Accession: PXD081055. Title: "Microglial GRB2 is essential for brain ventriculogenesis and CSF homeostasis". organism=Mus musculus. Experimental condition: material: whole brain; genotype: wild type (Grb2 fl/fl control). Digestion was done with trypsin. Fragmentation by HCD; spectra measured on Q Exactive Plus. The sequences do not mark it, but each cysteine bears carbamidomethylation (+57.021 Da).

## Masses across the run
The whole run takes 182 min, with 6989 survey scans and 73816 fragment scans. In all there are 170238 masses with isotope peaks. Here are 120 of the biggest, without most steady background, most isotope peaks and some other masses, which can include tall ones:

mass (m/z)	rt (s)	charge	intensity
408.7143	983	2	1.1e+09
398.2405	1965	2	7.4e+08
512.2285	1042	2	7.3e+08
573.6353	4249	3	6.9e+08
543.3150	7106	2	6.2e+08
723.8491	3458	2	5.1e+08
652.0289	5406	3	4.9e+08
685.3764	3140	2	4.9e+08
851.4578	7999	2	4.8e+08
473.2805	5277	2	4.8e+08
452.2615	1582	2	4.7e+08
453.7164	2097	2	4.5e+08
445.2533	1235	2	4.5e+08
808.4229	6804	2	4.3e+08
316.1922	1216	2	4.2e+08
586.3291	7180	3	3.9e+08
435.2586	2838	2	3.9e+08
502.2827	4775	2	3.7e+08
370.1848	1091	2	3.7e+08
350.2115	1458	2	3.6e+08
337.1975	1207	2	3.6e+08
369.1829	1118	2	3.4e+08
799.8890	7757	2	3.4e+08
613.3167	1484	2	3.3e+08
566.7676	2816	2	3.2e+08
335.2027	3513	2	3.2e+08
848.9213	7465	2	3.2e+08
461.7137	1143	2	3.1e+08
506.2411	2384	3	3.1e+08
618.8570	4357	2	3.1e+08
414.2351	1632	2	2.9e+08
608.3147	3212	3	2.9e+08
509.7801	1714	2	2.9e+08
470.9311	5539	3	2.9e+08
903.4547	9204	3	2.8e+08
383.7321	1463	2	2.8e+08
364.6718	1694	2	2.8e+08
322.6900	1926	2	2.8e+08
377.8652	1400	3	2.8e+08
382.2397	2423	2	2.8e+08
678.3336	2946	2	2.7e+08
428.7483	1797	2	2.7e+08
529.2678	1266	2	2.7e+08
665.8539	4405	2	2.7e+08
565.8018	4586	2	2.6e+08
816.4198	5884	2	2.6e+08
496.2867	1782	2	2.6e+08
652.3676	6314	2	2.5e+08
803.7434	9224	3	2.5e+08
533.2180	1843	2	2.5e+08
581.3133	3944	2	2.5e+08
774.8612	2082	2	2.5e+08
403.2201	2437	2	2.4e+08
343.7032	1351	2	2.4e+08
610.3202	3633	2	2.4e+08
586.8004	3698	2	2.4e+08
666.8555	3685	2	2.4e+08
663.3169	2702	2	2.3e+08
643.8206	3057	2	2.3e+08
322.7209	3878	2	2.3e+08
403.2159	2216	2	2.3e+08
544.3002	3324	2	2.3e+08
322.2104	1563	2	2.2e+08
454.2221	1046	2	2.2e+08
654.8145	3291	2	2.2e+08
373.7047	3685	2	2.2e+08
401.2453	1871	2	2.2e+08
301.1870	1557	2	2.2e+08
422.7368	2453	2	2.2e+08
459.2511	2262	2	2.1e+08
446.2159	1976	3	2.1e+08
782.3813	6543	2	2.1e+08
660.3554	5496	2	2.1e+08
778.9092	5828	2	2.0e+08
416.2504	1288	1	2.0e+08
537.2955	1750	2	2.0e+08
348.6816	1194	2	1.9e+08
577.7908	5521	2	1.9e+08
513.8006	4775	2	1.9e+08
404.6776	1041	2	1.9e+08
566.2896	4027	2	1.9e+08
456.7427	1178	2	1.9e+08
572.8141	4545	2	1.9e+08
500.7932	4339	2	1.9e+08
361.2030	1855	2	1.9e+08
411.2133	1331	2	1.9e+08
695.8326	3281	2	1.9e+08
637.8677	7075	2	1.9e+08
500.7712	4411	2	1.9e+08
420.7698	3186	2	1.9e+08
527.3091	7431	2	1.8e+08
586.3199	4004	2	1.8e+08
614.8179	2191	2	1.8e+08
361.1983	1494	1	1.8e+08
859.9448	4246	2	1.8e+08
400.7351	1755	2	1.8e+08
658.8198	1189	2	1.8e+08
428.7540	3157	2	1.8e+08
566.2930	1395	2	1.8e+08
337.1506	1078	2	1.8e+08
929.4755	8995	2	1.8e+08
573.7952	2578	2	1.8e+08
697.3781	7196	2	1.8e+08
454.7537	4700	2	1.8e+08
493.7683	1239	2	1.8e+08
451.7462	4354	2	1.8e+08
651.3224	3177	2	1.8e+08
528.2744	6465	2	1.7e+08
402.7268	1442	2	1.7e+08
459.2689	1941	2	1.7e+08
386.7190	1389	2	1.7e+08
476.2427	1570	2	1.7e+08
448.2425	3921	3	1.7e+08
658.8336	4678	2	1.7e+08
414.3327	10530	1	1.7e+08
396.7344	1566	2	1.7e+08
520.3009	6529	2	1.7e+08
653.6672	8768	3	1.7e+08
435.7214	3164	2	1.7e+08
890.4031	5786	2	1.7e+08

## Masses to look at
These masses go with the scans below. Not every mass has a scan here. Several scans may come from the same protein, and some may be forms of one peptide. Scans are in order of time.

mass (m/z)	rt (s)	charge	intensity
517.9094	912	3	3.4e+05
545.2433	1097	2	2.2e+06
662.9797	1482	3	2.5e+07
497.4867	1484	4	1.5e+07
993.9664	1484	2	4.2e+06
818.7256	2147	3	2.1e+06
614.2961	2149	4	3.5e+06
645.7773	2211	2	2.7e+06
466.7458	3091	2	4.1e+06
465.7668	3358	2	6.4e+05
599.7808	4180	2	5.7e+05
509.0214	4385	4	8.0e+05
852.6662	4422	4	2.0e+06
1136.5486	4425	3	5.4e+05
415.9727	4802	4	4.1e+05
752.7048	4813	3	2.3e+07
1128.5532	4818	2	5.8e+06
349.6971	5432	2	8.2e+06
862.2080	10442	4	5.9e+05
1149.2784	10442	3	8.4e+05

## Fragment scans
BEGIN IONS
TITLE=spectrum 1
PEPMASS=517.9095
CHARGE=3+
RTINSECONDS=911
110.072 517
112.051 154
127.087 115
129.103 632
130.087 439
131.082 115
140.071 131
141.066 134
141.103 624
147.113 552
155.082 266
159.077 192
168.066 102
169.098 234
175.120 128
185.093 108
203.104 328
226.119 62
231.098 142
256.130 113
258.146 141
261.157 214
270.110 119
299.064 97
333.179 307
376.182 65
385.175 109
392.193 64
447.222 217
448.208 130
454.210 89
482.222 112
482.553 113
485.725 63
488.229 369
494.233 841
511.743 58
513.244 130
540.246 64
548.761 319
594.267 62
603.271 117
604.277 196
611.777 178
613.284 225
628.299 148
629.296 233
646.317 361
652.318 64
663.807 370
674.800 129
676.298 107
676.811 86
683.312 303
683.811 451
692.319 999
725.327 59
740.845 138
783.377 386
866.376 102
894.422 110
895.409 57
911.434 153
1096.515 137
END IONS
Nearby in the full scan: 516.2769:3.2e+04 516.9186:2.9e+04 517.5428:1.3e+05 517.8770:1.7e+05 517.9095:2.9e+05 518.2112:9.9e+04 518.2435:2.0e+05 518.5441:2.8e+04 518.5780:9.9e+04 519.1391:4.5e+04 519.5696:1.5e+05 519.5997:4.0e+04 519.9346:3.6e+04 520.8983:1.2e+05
Interpreted peaks: 110.072: imm H, 127.087: int. PG-CO, 129.103: y1-H2O, 130.087: y1-NH3, 131.082: int. GT-CO, 141.066: int. GT-H2O, 141.103: a2, 147.113: y1, 155.082: int. PG, 159.077: int. GT, 169.098: b2, 203.104: int. TE-CO, 226.119: b3, 231.098: int. TE, 256.130: int. PGT, 258.146: y2-H2O, 333.179: y3, 385.175: int. PGTE, 392.193: y7 2+, 447.222: y4, 494.233: y14 3+, 511.743: y9-NH3 2+, 540.246: y10-NH3 2+, 548.761: y10 2+, 604.277: y11-H2O 2+, 613.284: y11 2+, 629.296: y6-NH3, 646.317: y6, 663.807: y12 2+, 683.312: y13-H2O 2+, 683.811: y13-NH3 2+, 692.319: y13 2+, 740.845: y14 2+, 783.377: y7, 911.434: y8, 1096.515: y10
Peptide call: APGTEGQQHQANGEK (very strong)
From: Protein lifeguard 2 (Faim2, Q8K097)

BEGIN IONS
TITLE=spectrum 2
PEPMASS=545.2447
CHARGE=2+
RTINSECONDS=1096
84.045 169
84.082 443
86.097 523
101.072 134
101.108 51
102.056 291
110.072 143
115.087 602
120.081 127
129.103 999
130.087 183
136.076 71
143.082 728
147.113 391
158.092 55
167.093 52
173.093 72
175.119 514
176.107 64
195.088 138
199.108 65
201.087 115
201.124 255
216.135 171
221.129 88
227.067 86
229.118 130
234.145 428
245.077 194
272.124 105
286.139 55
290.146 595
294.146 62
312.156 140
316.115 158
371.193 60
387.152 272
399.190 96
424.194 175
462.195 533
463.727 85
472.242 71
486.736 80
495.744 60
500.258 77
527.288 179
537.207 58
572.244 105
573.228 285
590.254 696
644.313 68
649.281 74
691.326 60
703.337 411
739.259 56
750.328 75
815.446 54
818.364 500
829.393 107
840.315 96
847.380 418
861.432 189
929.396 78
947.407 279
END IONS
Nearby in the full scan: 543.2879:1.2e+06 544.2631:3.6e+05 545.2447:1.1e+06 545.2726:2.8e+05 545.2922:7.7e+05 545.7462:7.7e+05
Interpreted peaks: 84.045: imm E-H2O, 86.097: imm L/I, 101.072: imm Q, 102.056: imm E, 115.087: a2, 143.082: b2, 158.092: y1-NH3, 173.093: int. AE-CO, 175.119: y1, 201.087: int. AE, 201.124: int. DI-CO, 227.067: int. ED-H2O, 229.118: int. DI, 245.077: int. ED, 272.124: b3, 290.146: y2, 316.115: int. AED, 387.152: b4, 462.195: y4, 572.244: y5-H2O, 573.228: y5-NH3, 590.254: y5, 703.337: y6, 818.364: y7, 929.396: y8-H2O, 947.407: y8
Peptide call: AAEDIQGDDR (very strong)
From: Platelet-activating factor acetylhydrolase IB subunit alpha2 (Pafah1b2, Q61206)

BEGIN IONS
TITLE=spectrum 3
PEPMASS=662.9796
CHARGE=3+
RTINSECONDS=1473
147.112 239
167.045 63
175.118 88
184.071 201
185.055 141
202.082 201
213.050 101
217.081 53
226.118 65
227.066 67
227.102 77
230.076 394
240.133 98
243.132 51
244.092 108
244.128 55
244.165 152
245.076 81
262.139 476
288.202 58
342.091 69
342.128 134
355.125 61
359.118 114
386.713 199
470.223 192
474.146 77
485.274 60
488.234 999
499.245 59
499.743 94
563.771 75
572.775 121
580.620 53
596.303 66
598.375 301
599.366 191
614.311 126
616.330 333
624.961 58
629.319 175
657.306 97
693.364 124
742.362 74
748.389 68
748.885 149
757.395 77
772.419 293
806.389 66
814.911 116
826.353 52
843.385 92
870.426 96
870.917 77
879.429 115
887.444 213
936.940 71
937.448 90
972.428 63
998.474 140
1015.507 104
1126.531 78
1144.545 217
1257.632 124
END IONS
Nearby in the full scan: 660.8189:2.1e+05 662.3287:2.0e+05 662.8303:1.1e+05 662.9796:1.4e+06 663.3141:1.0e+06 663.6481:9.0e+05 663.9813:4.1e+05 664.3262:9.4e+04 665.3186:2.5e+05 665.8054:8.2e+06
Interpreted peaks: 147.112: y1, 202.082: a2, 213.050: b2-NH3, 217.081: int. DE-CO, 227.066: int. DE-H2O, 227.102: int. PE, 230.076: b2, 243.132: int. IE, 244.092: int. DQ, 244.128: y2-H2O, 245.076: int. DE, 262.139: y2, 342.091: b3-NH3, 342.128: int. PED, 359.118: b3, 386.713: y7 2+, 470.223: y4-H2O, 474.146: b4, 485.274: int. DQKI, 488.234: y4, 499.245: y9-H2O 2+, 499.743: y9-NH3 2+, 563.771: y10-H2O 2+, 572.775: y10 2+, 616.330: y5, 624.961: y16 3+, 629.319: y11 2+, 657.306: parent-NH3 3+, 693.364: y12 2+, 748.389: y13-H2O 2+, 748.885: y13-NH3 2+, 757.395: y13 2+, 772.419: y7, 806.389: y14-NH3 2+, 814.911: y14 2+, 826.353: b7-NH3, 843.385: b7, 870.426: y8-NH3, 870.917: y15-NH3 2+, 879.429: y15 2+, 887.444: y8, 936.940: y16 2+, 937.448: y16 2+ 13C, 972.428: b8, 998.474: y9-NH3, 1015.507: y9, 1126.531: y10-H2O, 1144.545: y10, 1257.632: y11
Peptide call: NDEDQKIEQDGVKPEDK (very strong)
From: Neuromodulin (Gap43, P06837)

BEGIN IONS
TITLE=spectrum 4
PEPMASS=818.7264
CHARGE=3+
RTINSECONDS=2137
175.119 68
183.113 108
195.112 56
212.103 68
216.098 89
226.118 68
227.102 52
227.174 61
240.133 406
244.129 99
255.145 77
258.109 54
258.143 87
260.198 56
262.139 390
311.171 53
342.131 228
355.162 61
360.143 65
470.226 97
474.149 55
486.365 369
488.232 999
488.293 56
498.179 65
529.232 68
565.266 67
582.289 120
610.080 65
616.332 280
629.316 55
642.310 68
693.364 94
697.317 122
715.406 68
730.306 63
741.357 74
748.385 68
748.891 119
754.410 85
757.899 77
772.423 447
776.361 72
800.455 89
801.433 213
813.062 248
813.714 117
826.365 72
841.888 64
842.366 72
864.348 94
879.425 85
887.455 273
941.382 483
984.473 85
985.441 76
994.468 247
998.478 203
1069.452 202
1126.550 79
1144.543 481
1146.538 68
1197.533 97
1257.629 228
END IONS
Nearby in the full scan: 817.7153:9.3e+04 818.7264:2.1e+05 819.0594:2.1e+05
Against scan 3, this peptide measures about 467.24 Da heavier. Recurring here: scan 3's y5, y7, y8, y10, y11, y11 2+, y12 2+ and y15 2+. Shifted by that mass: that scan's b2 to 697.317 (b6 here), b3 to 826.365 (b7 here), b4 to 941.382 (b8 here).
Interpreted peaks: 183.113: a2, 227.102: int. PE, 240.133: int. EK-H2O, 244.129: y2-H2O, 258.109: int. EQ, 258.143: int. EK, 262.139: y2, 342.131: int. PED, 470.226: y4-H2O, 474.149: int. NDED, 488.232: y4, 565.266: b5-NH3, 582.289: b5, 616.332: y5, 629.316: y11 2+, 693.364: y12 2+, 697.317: b6, 715.406: y6, 748.385: y13-H2O 2+, 748.891: y13-NH3 2+, 754.410: y7-H2O, 772.423: y7, 813.062: parent-NH3 3+, 826.365: b7, 841.888: b14 2+, 879.425: y15 2+, 887.455: y8, 941.382: b8, 985.441: y17-NH3 2+, 998.478: y9-NH3, 1069.452: b9, 1126.550: y10-H2O, 1144.543: y10, 1197.533: b10, 1257.629: y11
Peptide call: [Gln->pyro-Glu]-QVEKNDEDQKIEQDGVKPEDK (very strong)
From: Neuromodulin (Gap43, P06837)

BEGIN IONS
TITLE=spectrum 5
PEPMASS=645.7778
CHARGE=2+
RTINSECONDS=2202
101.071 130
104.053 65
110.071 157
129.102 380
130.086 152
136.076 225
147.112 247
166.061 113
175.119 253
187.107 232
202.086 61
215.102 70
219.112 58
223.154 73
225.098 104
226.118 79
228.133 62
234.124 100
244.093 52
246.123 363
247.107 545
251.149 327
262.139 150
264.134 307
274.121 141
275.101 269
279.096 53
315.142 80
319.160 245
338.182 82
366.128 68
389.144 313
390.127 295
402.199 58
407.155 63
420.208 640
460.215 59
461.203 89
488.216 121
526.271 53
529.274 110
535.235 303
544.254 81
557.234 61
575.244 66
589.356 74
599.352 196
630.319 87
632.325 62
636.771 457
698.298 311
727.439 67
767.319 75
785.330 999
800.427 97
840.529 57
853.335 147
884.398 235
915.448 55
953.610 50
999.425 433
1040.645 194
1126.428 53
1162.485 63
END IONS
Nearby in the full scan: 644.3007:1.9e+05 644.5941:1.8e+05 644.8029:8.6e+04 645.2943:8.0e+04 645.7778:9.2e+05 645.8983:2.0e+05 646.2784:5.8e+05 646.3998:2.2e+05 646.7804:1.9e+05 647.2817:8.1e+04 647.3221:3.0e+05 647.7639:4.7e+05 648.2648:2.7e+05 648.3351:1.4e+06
Interpreted peaks: 101.071: a1, 129.102: y1-H2O, 130.086: y1-NH3, 136.076: imm Y, 147.112: y1, 187.107: int. VS, 215.102: int. DV, 262.139: y2, 264.134: a2, 274.121: b2-H2O, 275.101: b2-NH3, 279.096: int. YD, 319.160: y3, 366.128: int. SYD, 389.144: b3-H2O, 390.127: b3-NH3, 402.199: y4-H2O, 407.155: b3, 420.208: y4, 488.216: b4-H2O, 535.235: y5, 575.244: b5-H2O, 636.771: parent-H2O 2+, 698.298: y6, 767.319: y7-H2O, 785.330: y7, 853.335: b7-H2O, 884.398: y8, 999.425: y9, 1126.428: b10-H2O, 1162.485: y10
Peptide call: QYDVSYDTGDK (very strong)
From: Glutamate decarboxylase 1 (Gad1, P48318)
Further peaks fit a co-eluting peptide: LHSILKPQVQK, charge 2, m/z 645.90; its peaks: 251.149: b2, 338.182: b3, 599.352: y5, 727.439: y6, 840.529: y7, 953.610: y8, 1040.645: y9

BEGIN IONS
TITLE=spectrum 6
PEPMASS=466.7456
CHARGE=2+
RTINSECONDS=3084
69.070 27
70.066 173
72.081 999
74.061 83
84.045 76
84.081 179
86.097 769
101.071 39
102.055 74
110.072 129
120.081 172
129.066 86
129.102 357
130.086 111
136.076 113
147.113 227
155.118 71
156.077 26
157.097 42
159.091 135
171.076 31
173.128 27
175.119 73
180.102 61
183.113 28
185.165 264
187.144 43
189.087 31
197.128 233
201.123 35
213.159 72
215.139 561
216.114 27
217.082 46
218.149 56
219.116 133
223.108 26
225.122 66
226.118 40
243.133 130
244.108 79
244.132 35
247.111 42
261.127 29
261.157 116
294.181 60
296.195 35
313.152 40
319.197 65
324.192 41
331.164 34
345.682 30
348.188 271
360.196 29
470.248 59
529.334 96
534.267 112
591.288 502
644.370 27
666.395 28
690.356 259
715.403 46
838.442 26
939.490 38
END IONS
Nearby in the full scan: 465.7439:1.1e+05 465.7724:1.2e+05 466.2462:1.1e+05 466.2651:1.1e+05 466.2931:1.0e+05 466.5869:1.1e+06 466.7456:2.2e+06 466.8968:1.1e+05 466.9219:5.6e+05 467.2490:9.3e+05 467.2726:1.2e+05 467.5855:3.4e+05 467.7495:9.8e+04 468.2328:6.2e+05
Interpreted peaks: 72.081: imm V, 84.045: imm E-H2O, 84.081: imm K-NH3, 86.097: imm L/I, 102.055: a1, 129.102: y1-H2O, 130.086: y1-NH3, 147.113: y1, 157.097: int. VG, 159.091: imm W, 185.165: int. IV-CO, 213.159: int. IV, 215.139: a2, 216.114: int. GW-CO, 225.122: b2-H2O, 243.133: b2, 244.108: int. GW, 244.132: y2-NH3, 261.157: y2, 324.192: b3-H2O, 331.164: y3-NH3, 345.682: y6 2+, 348.188: y3, 534.267: y4, 591.288: y5, 690.356: y6
Peptide call: EIVGWSNK (very strong)
From: Glutamate decarboxylase 1 (Gad1, P48318)

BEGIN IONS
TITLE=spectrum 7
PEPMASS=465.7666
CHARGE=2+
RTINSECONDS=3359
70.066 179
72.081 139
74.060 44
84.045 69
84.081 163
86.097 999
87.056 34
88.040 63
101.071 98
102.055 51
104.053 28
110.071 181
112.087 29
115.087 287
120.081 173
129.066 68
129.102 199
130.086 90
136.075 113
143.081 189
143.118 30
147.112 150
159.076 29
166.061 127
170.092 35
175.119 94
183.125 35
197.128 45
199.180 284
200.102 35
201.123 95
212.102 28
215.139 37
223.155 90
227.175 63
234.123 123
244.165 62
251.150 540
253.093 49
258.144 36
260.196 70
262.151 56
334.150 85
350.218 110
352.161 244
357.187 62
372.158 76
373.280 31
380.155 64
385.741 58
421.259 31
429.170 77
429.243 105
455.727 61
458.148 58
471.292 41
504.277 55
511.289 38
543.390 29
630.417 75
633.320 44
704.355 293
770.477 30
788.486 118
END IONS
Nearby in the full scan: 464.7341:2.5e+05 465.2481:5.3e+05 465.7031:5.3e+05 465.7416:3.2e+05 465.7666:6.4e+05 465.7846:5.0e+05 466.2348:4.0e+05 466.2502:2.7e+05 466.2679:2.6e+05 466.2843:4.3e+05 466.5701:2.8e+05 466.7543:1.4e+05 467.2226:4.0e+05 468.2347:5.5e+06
Interpreted peaks: 84.045: imm E-H2O, 86.097: imm L/I, 102.055: imm E, 112.087: imm R-NH3, 175.119: y1, 199.180: a2, 227.175: b2, 262.151: y2, 504.277: y4, 633.320: y5, 704.355: y6
Peptide call: LIAELESR (very strong)
From: Surfeit locus protein 1 (Surf1, P09925)
Further peaks fit a co-eluting peptide: AAGTSGLILK, charge 2, m/z 465.78; its peaks: 143.081: b2, 147.112: y1, 200.102: b3, 260.196: y2, 373.280: y3, 630.417: y6, 788.486: y8

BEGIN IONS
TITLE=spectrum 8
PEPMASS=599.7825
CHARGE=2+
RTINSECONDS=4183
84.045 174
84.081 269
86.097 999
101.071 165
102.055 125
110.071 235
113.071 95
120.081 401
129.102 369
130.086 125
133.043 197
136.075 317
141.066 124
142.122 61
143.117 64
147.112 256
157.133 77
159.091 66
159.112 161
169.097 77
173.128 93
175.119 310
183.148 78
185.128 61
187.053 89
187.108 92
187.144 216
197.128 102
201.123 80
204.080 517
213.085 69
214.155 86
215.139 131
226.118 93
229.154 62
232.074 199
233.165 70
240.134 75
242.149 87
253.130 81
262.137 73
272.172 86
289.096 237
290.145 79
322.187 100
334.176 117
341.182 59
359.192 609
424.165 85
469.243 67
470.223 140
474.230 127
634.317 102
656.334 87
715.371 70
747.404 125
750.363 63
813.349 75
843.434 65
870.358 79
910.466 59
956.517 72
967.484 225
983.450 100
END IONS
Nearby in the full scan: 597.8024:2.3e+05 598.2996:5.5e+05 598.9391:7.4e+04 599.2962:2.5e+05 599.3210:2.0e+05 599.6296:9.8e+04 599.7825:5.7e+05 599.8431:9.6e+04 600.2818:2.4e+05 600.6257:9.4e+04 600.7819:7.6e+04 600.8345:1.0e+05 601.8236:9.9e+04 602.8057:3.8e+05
Interpreted peaks: 84.045: imm Q-NH3, 84.081: imm K-NH3, 86.097: imm L/I, 101.071: imm Q, 120.081: imm F, 129.102: y1-H2O, 130.086: y1-NH3, 133.043: a1, 136.075: imm Y, 147.112: y1, 204.080: a2, 213.085: int. PD, 226.118: int. QP, 232.074: b2, 262.137: y2, 289.096: b3, 334.176: int. GYL, 341.182: y3-H2O, 359.192: y3, 469.243: y4-H2O, 470.223: y4-NH3, 634.317: y5, 747.404: y6, 910.466: y7, 967.484: y8
Peptide call: CAGYLFQPDK (very strong)
From: Glutamate decarboxylase 1 (Gad1, P48318)

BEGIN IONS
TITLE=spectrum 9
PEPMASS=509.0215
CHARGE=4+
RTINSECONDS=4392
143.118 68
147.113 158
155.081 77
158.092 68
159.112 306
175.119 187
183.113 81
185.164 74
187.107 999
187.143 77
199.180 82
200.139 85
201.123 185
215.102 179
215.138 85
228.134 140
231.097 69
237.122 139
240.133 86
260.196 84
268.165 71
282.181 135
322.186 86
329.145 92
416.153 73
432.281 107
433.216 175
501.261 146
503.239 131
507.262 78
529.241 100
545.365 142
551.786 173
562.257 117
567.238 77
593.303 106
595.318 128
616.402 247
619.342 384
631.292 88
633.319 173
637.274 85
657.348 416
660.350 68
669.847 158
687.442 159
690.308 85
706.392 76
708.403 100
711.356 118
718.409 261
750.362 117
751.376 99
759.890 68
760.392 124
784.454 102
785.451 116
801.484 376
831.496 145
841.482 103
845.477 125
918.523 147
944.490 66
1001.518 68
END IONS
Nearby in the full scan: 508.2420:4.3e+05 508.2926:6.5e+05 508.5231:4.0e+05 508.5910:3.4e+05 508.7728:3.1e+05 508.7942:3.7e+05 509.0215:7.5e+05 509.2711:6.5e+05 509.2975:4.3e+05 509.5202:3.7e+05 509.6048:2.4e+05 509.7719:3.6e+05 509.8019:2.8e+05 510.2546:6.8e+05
Interpreted peaks: 147.113: y1, 155.081: b2-H2O, 268.165: b3-H2O, 501.261: y8 2+, 551.786: y9 2+, 633.319: y10 2+, 657.348: y5, 711.356: y12 2+, 751.376: y13-NH3 2+, 759.890: y13 2+, 760.392: y13 2+ 13C, 785.451: y6, 1001.518: y8
Peptide call: ATLN[Deamidated]LPGVYTSEKPCRPK picked at isotope +1 (weak); or ATLNLPGVYTSEKPCRPK picked at isotope +2 (very weak)
From: Cytoplasmic phosphatidylinositol transfer protein 1 (Pitpnc1, Q8K4R4)

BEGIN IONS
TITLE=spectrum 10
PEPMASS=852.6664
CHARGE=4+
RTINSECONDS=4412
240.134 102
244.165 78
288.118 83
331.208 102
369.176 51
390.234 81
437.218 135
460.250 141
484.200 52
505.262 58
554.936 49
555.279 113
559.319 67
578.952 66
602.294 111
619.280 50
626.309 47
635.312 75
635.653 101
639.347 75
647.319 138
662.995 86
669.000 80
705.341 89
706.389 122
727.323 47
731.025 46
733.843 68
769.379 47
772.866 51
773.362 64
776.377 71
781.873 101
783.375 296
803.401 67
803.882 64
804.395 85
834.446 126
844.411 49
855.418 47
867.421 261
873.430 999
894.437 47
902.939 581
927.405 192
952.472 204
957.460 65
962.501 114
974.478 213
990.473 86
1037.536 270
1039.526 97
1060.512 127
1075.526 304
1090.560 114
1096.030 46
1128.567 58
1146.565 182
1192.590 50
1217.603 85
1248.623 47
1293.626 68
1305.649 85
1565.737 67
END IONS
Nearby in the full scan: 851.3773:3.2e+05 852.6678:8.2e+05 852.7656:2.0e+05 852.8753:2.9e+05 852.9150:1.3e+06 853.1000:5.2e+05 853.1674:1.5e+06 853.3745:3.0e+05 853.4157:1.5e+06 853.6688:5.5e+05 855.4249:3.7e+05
Interpreted peaks: 240.134: int. PAA, 288.118: a3, 369.176: int. PAAE, 390.234: y4, 437.218: y9 2+, 484.200: int. PAAED, 505.262: y5, 554.936: b16 3+, 555.279: int. PAKEE, 602.294: b18 3+, 635.312: b19 3+, 635.653: b19 3+ 13C, 639.347: int. PKQADV, 669.000: b20 3+, 705.341: y7, 731.025: b22 3+, 733.843: b14 2+, 776.377: y8, 783.375: b15 2+, 855.418: y9-H2O, 867.421: b17 2+, 873.430: y9, 902.939: b18 2+, 927.405: b9, 952.472: b19 2+, 957.460: y10-NH3, 974.478: y10, 1060.512: b21 2+, 1075.526: y11, 1096.030: b22 2+, 1146.565: y12, 1192.590: y25 2+, 1217.603: y13, 1305.649: y27 2+, 1565.737: b15
Peptide call: AEDGPAKEEPKQADVPAAVTDAAATTPAAEDAATK (very strong)
From: Neuromodulin (Gap43, P06837)

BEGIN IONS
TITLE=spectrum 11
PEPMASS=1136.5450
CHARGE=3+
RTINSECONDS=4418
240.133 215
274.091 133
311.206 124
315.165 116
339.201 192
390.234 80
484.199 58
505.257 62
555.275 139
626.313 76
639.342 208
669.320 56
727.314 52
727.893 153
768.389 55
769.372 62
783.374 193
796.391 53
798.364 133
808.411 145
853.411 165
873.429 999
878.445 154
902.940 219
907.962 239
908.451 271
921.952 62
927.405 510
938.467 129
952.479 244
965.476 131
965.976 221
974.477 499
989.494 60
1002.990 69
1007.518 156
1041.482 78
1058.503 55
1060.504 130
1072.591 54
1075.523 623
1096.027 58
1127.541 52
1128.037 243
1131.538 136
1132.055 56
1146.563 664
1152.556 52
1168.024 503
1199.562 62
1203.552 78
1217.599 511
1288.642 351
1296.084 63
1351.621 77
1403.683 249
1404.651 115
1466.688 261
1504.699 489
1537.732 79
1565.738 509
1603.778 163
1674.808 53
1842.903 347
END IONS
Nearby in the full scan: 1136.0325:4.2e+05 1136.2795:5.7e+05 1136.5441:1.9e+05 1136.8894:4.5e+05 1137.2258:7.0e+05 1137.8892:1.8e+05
Same neutral mass as scan 10, in a different charge state and at about the same time. Shared peaks include scan 10's b22 2+, y4, y5, y9, y10, y11, y12 and y13.
Interpreted peaks: 240.133: int. PAA, 315.165: int. AAAT, 339.201: int. VPAA, 390.234: y4, 484.199: int. PAAED, 505.257: y5, 555.275: int. PAKEE, 639.342: int. PKQADV, 669.320: b7, 783.374: b15 2+, 798.364: b8, 873.429: y9, 902.940: b18 2+, 921.952: y20 2+, 927.405: b9, 952.479: b19 2+, 974.477: y10, 1002.990: b20 2+, 1058.503: y11-NH3, 1060.504: b21 2+, 1075.523: y11, 1096.027: b22 2+, 1131.538: b23 2+, 1146.563: y12, 1152.556: b11, 1217.599: y13, 1288.642: y14, 1403.683: y15, 1466.688: b14, 1504.699: y16, 1565.738: b15, 1603.778: y17, 1674.808: y18, 1842.903: y20
Peptide call: AEDGPAKEEPKQADVPAAVTDAAATTPAAEDAATK (strong)
From: Neuromodulin (Gap43, P06837)

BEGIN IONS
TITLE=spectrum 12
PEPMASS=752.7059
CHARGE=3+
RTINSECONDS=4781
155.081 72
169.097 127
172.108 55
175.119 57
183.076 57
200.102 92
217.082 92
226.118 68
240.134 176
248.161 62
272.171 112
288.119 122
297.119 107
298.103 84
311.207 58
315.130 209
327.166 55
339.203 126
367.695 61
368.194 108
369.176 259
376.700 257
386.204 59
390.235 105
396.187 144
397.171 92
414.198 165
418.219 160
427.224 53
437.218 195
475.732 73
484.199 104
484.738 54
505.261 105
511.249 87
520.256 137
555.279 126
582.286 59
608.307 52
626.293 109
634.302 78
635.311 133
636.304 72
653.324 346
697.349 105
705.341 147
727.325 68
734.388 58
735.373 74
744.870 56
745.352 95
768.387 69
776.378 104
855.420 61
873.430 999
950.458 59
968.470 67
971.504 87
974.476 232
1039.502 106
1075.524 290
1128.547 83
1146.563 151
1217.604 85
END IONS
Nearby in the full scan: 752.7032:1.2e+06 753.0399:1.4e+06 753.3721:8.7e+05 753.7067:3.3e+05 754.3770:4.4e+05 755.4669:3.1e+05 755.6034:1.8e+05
Relative to scan 11, the neutral mass is about 1151.52 Da lighter. Recurring here: that scan's y4, y5, y9, y10, y11, y12 and y13.
Interpreted peaks: 169.097: int. PA, 172.108: a2, 183.076: b2-NH3, 200.102: b2, 217.082: int. TD, 240.134: int. PAA, 248.161: y2, 288.119: int. TDA, 297.119: b3-H2O, 298.103: b3-NH3, 315.130: b3, 339.203: int. VPAA, 369.176: int. PAAE, 386.204: a4, 390.235: y4, 396.187: b4-H2O, 397.171: b4-NH3, 414.198: b4, 437.218: y9 2+, 505.261: y5, 511.249: b5, 555.279: int. PAAVTD, 582.286: b6, 634.302: y6, 635.311: b7-H2O, 636.304: b7-NH3, 653.324: b7, 705.341: y7, 734.388: b8-H2O, 735.373: b8-NH3, 776.378: y8, 855.420: y9-H2O, 873.430: y9, 950.458: b10-H2O, 968.470: b10, 974.476: y10, 1039.502: b11, 1075.524: y11, 1128.547: y12-H2O, 1146.563: y12, 1217.604: y13
Peptide call: QADVPAAVTDAAATTPAAEDAATK (very strong)
From: Neuromodulin (Gap43, P06837)

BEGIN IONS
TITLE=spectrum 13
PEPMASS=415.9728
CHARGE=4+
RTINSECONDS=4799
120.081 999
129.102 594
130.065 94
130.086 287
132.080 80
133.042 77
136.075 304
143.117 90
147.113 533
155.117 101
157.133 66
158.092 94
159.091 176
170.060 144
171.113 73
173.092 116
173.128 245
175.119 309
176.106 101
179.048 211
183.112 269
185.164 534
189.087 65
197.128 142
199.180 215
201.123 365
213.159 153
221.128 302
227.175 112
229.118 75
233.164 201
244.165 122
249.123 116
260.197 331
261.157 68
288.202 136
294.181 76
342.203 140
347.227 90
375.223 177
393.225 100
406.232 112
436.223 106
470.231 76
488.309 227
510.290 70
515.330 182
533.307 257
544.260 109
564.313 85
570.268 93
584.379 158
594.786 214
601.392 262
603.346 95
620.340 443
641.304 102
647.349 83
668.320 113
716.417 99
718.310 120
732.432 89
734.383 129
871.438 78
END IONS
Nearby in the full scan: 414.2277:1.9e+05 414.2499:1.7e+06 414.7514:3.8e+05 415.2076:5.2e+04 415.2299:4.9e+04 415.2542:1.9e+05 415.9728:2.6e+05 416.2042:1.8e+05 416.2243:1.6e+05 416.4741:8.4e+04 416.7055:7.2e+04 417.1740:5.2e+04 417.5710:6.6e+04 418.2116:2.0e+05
Interpreted peaks: 120.081: imm F, 129.102: y1-H2O, 130.086: y1-NH3, 136.075: imm Y, 147.113: y1, 185.164: a2, 213.159: b2, 260.197: y2, 347.227: y3, 436.223: y7 2+, 510.290: y4, 544.260: y9 2+, 594.786: y10 2+, 647.349: y5, 668.320: y11 2+, 734.383: y6, 871.438: y7
Peptide call: LVLFTSEHSHYSIK (very strong)
From: Glutamate decarboxylase 1 (Gad1, P48318)

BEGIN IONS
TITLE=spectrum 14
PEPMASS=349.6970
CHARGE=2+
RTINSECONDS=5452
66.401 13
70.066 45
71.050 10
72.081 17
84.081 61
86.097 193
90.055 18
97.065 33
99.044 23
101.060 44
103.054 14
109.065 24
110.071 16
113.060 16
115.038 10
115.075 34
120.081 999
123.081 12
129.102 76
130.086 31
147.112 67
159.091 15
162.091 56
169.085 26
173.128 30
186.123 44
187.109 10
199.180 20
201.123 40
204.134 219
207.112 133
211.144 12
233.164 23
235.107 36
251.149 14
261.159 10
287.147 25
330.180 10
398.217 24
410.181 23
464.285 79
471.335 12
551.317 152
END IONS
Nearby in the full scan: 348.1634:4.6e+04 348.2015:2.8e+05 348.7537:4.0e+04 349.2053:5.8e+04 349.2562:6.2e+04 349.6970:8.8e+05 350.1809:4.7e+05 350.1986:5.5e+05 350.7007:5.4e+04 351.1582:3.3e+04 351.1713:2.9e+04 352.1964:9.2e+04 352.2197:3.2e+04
Interpreted peaks: none
Peptide call: unknown

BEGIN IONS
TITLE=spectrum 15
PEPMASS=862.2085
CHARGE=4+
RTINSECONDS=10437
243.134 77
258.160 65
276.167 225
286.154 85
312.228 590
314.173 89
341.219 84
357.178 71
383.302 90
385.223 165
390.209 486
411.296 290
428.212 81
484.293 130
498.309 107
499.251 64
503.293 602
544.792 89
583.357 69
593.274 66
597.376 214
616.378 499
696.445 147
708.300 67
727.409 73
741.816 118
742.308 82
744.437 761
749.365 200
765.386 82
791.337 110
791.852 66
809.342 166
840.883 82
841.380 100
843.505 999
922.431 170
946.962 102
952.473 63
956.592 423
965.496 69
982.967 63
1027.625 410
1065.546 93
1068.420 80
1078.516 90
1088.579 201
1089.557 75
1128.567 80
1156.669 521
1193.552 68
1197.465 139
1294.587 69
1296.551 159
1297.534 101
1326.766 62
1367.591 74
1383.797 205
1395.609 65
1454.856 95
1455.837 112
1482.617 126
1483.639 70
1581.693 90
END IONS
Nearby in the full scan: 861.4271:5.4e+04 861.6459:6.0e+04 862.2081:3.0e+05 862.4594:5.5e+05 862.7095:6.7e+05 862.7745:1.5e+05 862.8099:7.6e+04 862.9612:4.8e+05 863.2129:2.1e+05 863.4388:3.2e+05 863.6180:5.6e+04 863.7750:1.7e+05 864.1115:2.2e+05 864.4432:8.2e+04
Interpreted peaks: 243.134: int. IE, 258.160: int. VW-CO, 276.167: y2, 286.154: int. VW, 312.228: b3, 314.173: int. IEA, 341.219: int. IVQ, 357.178: int. EVAG, 383.302: a4, 385.223: int. VVW, 390.209: y3, 411.296: b4, 484.293: int. VVWV, 498.309: int. IVVW, 503.293: y4, 597.376: b5, 616.378: y5, 696.445: b6, 727.409: y6-NH3, 744.437: y6, 843.505: y7, 946.962: b17 2+, 956.592: y8, 1027.625: y9, 1156.669: y10, 1326.766: y12, 1383.797: y13
Peptide call: VIVVWVGTNNHENTAEEVAGGIEAIVQLINTR (very strong)
From: Platelet-activating factor acetylhydrolase IB subunit alpha2 (Pafah1b2, Q61206)

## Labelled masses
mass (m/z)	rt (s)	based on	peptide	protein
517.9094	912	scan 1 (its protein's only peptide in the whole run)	APGTEGQQHQANGEK	Faim2 (rests on one peptide)
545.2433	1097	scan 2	AAEDIQGDDR	Pafah1b2
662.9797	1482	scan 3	NDEDQKIEQDGVKPEDK	Gap43
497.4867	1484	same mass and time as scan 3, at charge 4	NDEDQKIEQDGVKPEDK	Gap43
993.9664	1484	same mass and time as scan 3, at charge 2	NDEDQKIEQDGVKPEDK	Gap43
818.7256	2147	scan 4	[Gln->pyro-Glu]-QVEKNDEDQKIEQDGVKPEDK	Gap43
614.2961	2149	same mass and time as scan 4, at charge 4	[Gln->pyro-Glu]-QVEKNDEDQKIEQDGVKPEDK	Gap43
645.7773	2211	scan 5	QYDVSYDTGDK	Gad1
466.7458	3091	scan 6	EIVGWSNK	Gad1
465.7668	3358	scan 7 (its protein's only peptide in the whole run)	LIAELESR	Surf1 (rests on one peptide)
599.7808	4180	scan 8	CAGYLFQPDK	Gad1
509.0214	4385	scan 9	ATLN[Deamidated]LPGVYTSEKPCRPK picked at isotope +1 (uncertain)	Pitpnc1
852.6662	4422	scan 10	AEDGPAKEEPKQADVPAAVTDAAATTPAAEDAATK	Gap43
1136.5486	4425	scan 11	AEDGPAKEEPKQADVPAAVTDAAATTPAAEDAATK	Gap43
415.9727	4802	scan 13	LVLFTSEHSHYSIK	Gad1
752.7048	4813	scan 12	QADVPAAVTDAAATTPAAEDAATK	Gap43
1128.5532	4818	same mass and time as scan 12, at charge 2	QADVPAAVTDAAATTPAAEDAATK	Gap43
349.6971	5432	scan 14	unknown	-
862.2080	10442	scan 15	VIVVWVGTNNHENTAEEVAGGIEAIVQLINTR	Pafah1b2
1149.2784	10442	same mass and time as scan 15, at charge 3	VIVVWVGTNNHENTAEEVAGGIEAIVQLINTR	Pafah1b2

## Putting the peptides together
- Scans 2 and 15: 2 peptides of Platelet-activating factor acetylhydrolase IB subunit alpha2 (Pafah1b2, Q61206). These scans cover residues 14-23 and 97-128 of its 229 residues.
- Scans 3, 4, 10, 11 and 12: 4 peptides of Neuromodulin (Gap43, P06837). These scans cover residues 10-30 and 147-181 of its 227 residues.
- Scans 5, 6, 8 and 13: 4 peptides of Glutamate decarboxylase 1 (Gad1, P48318). These scans cover residues 234-241, 281-294 and 430-450 of its 593 residues.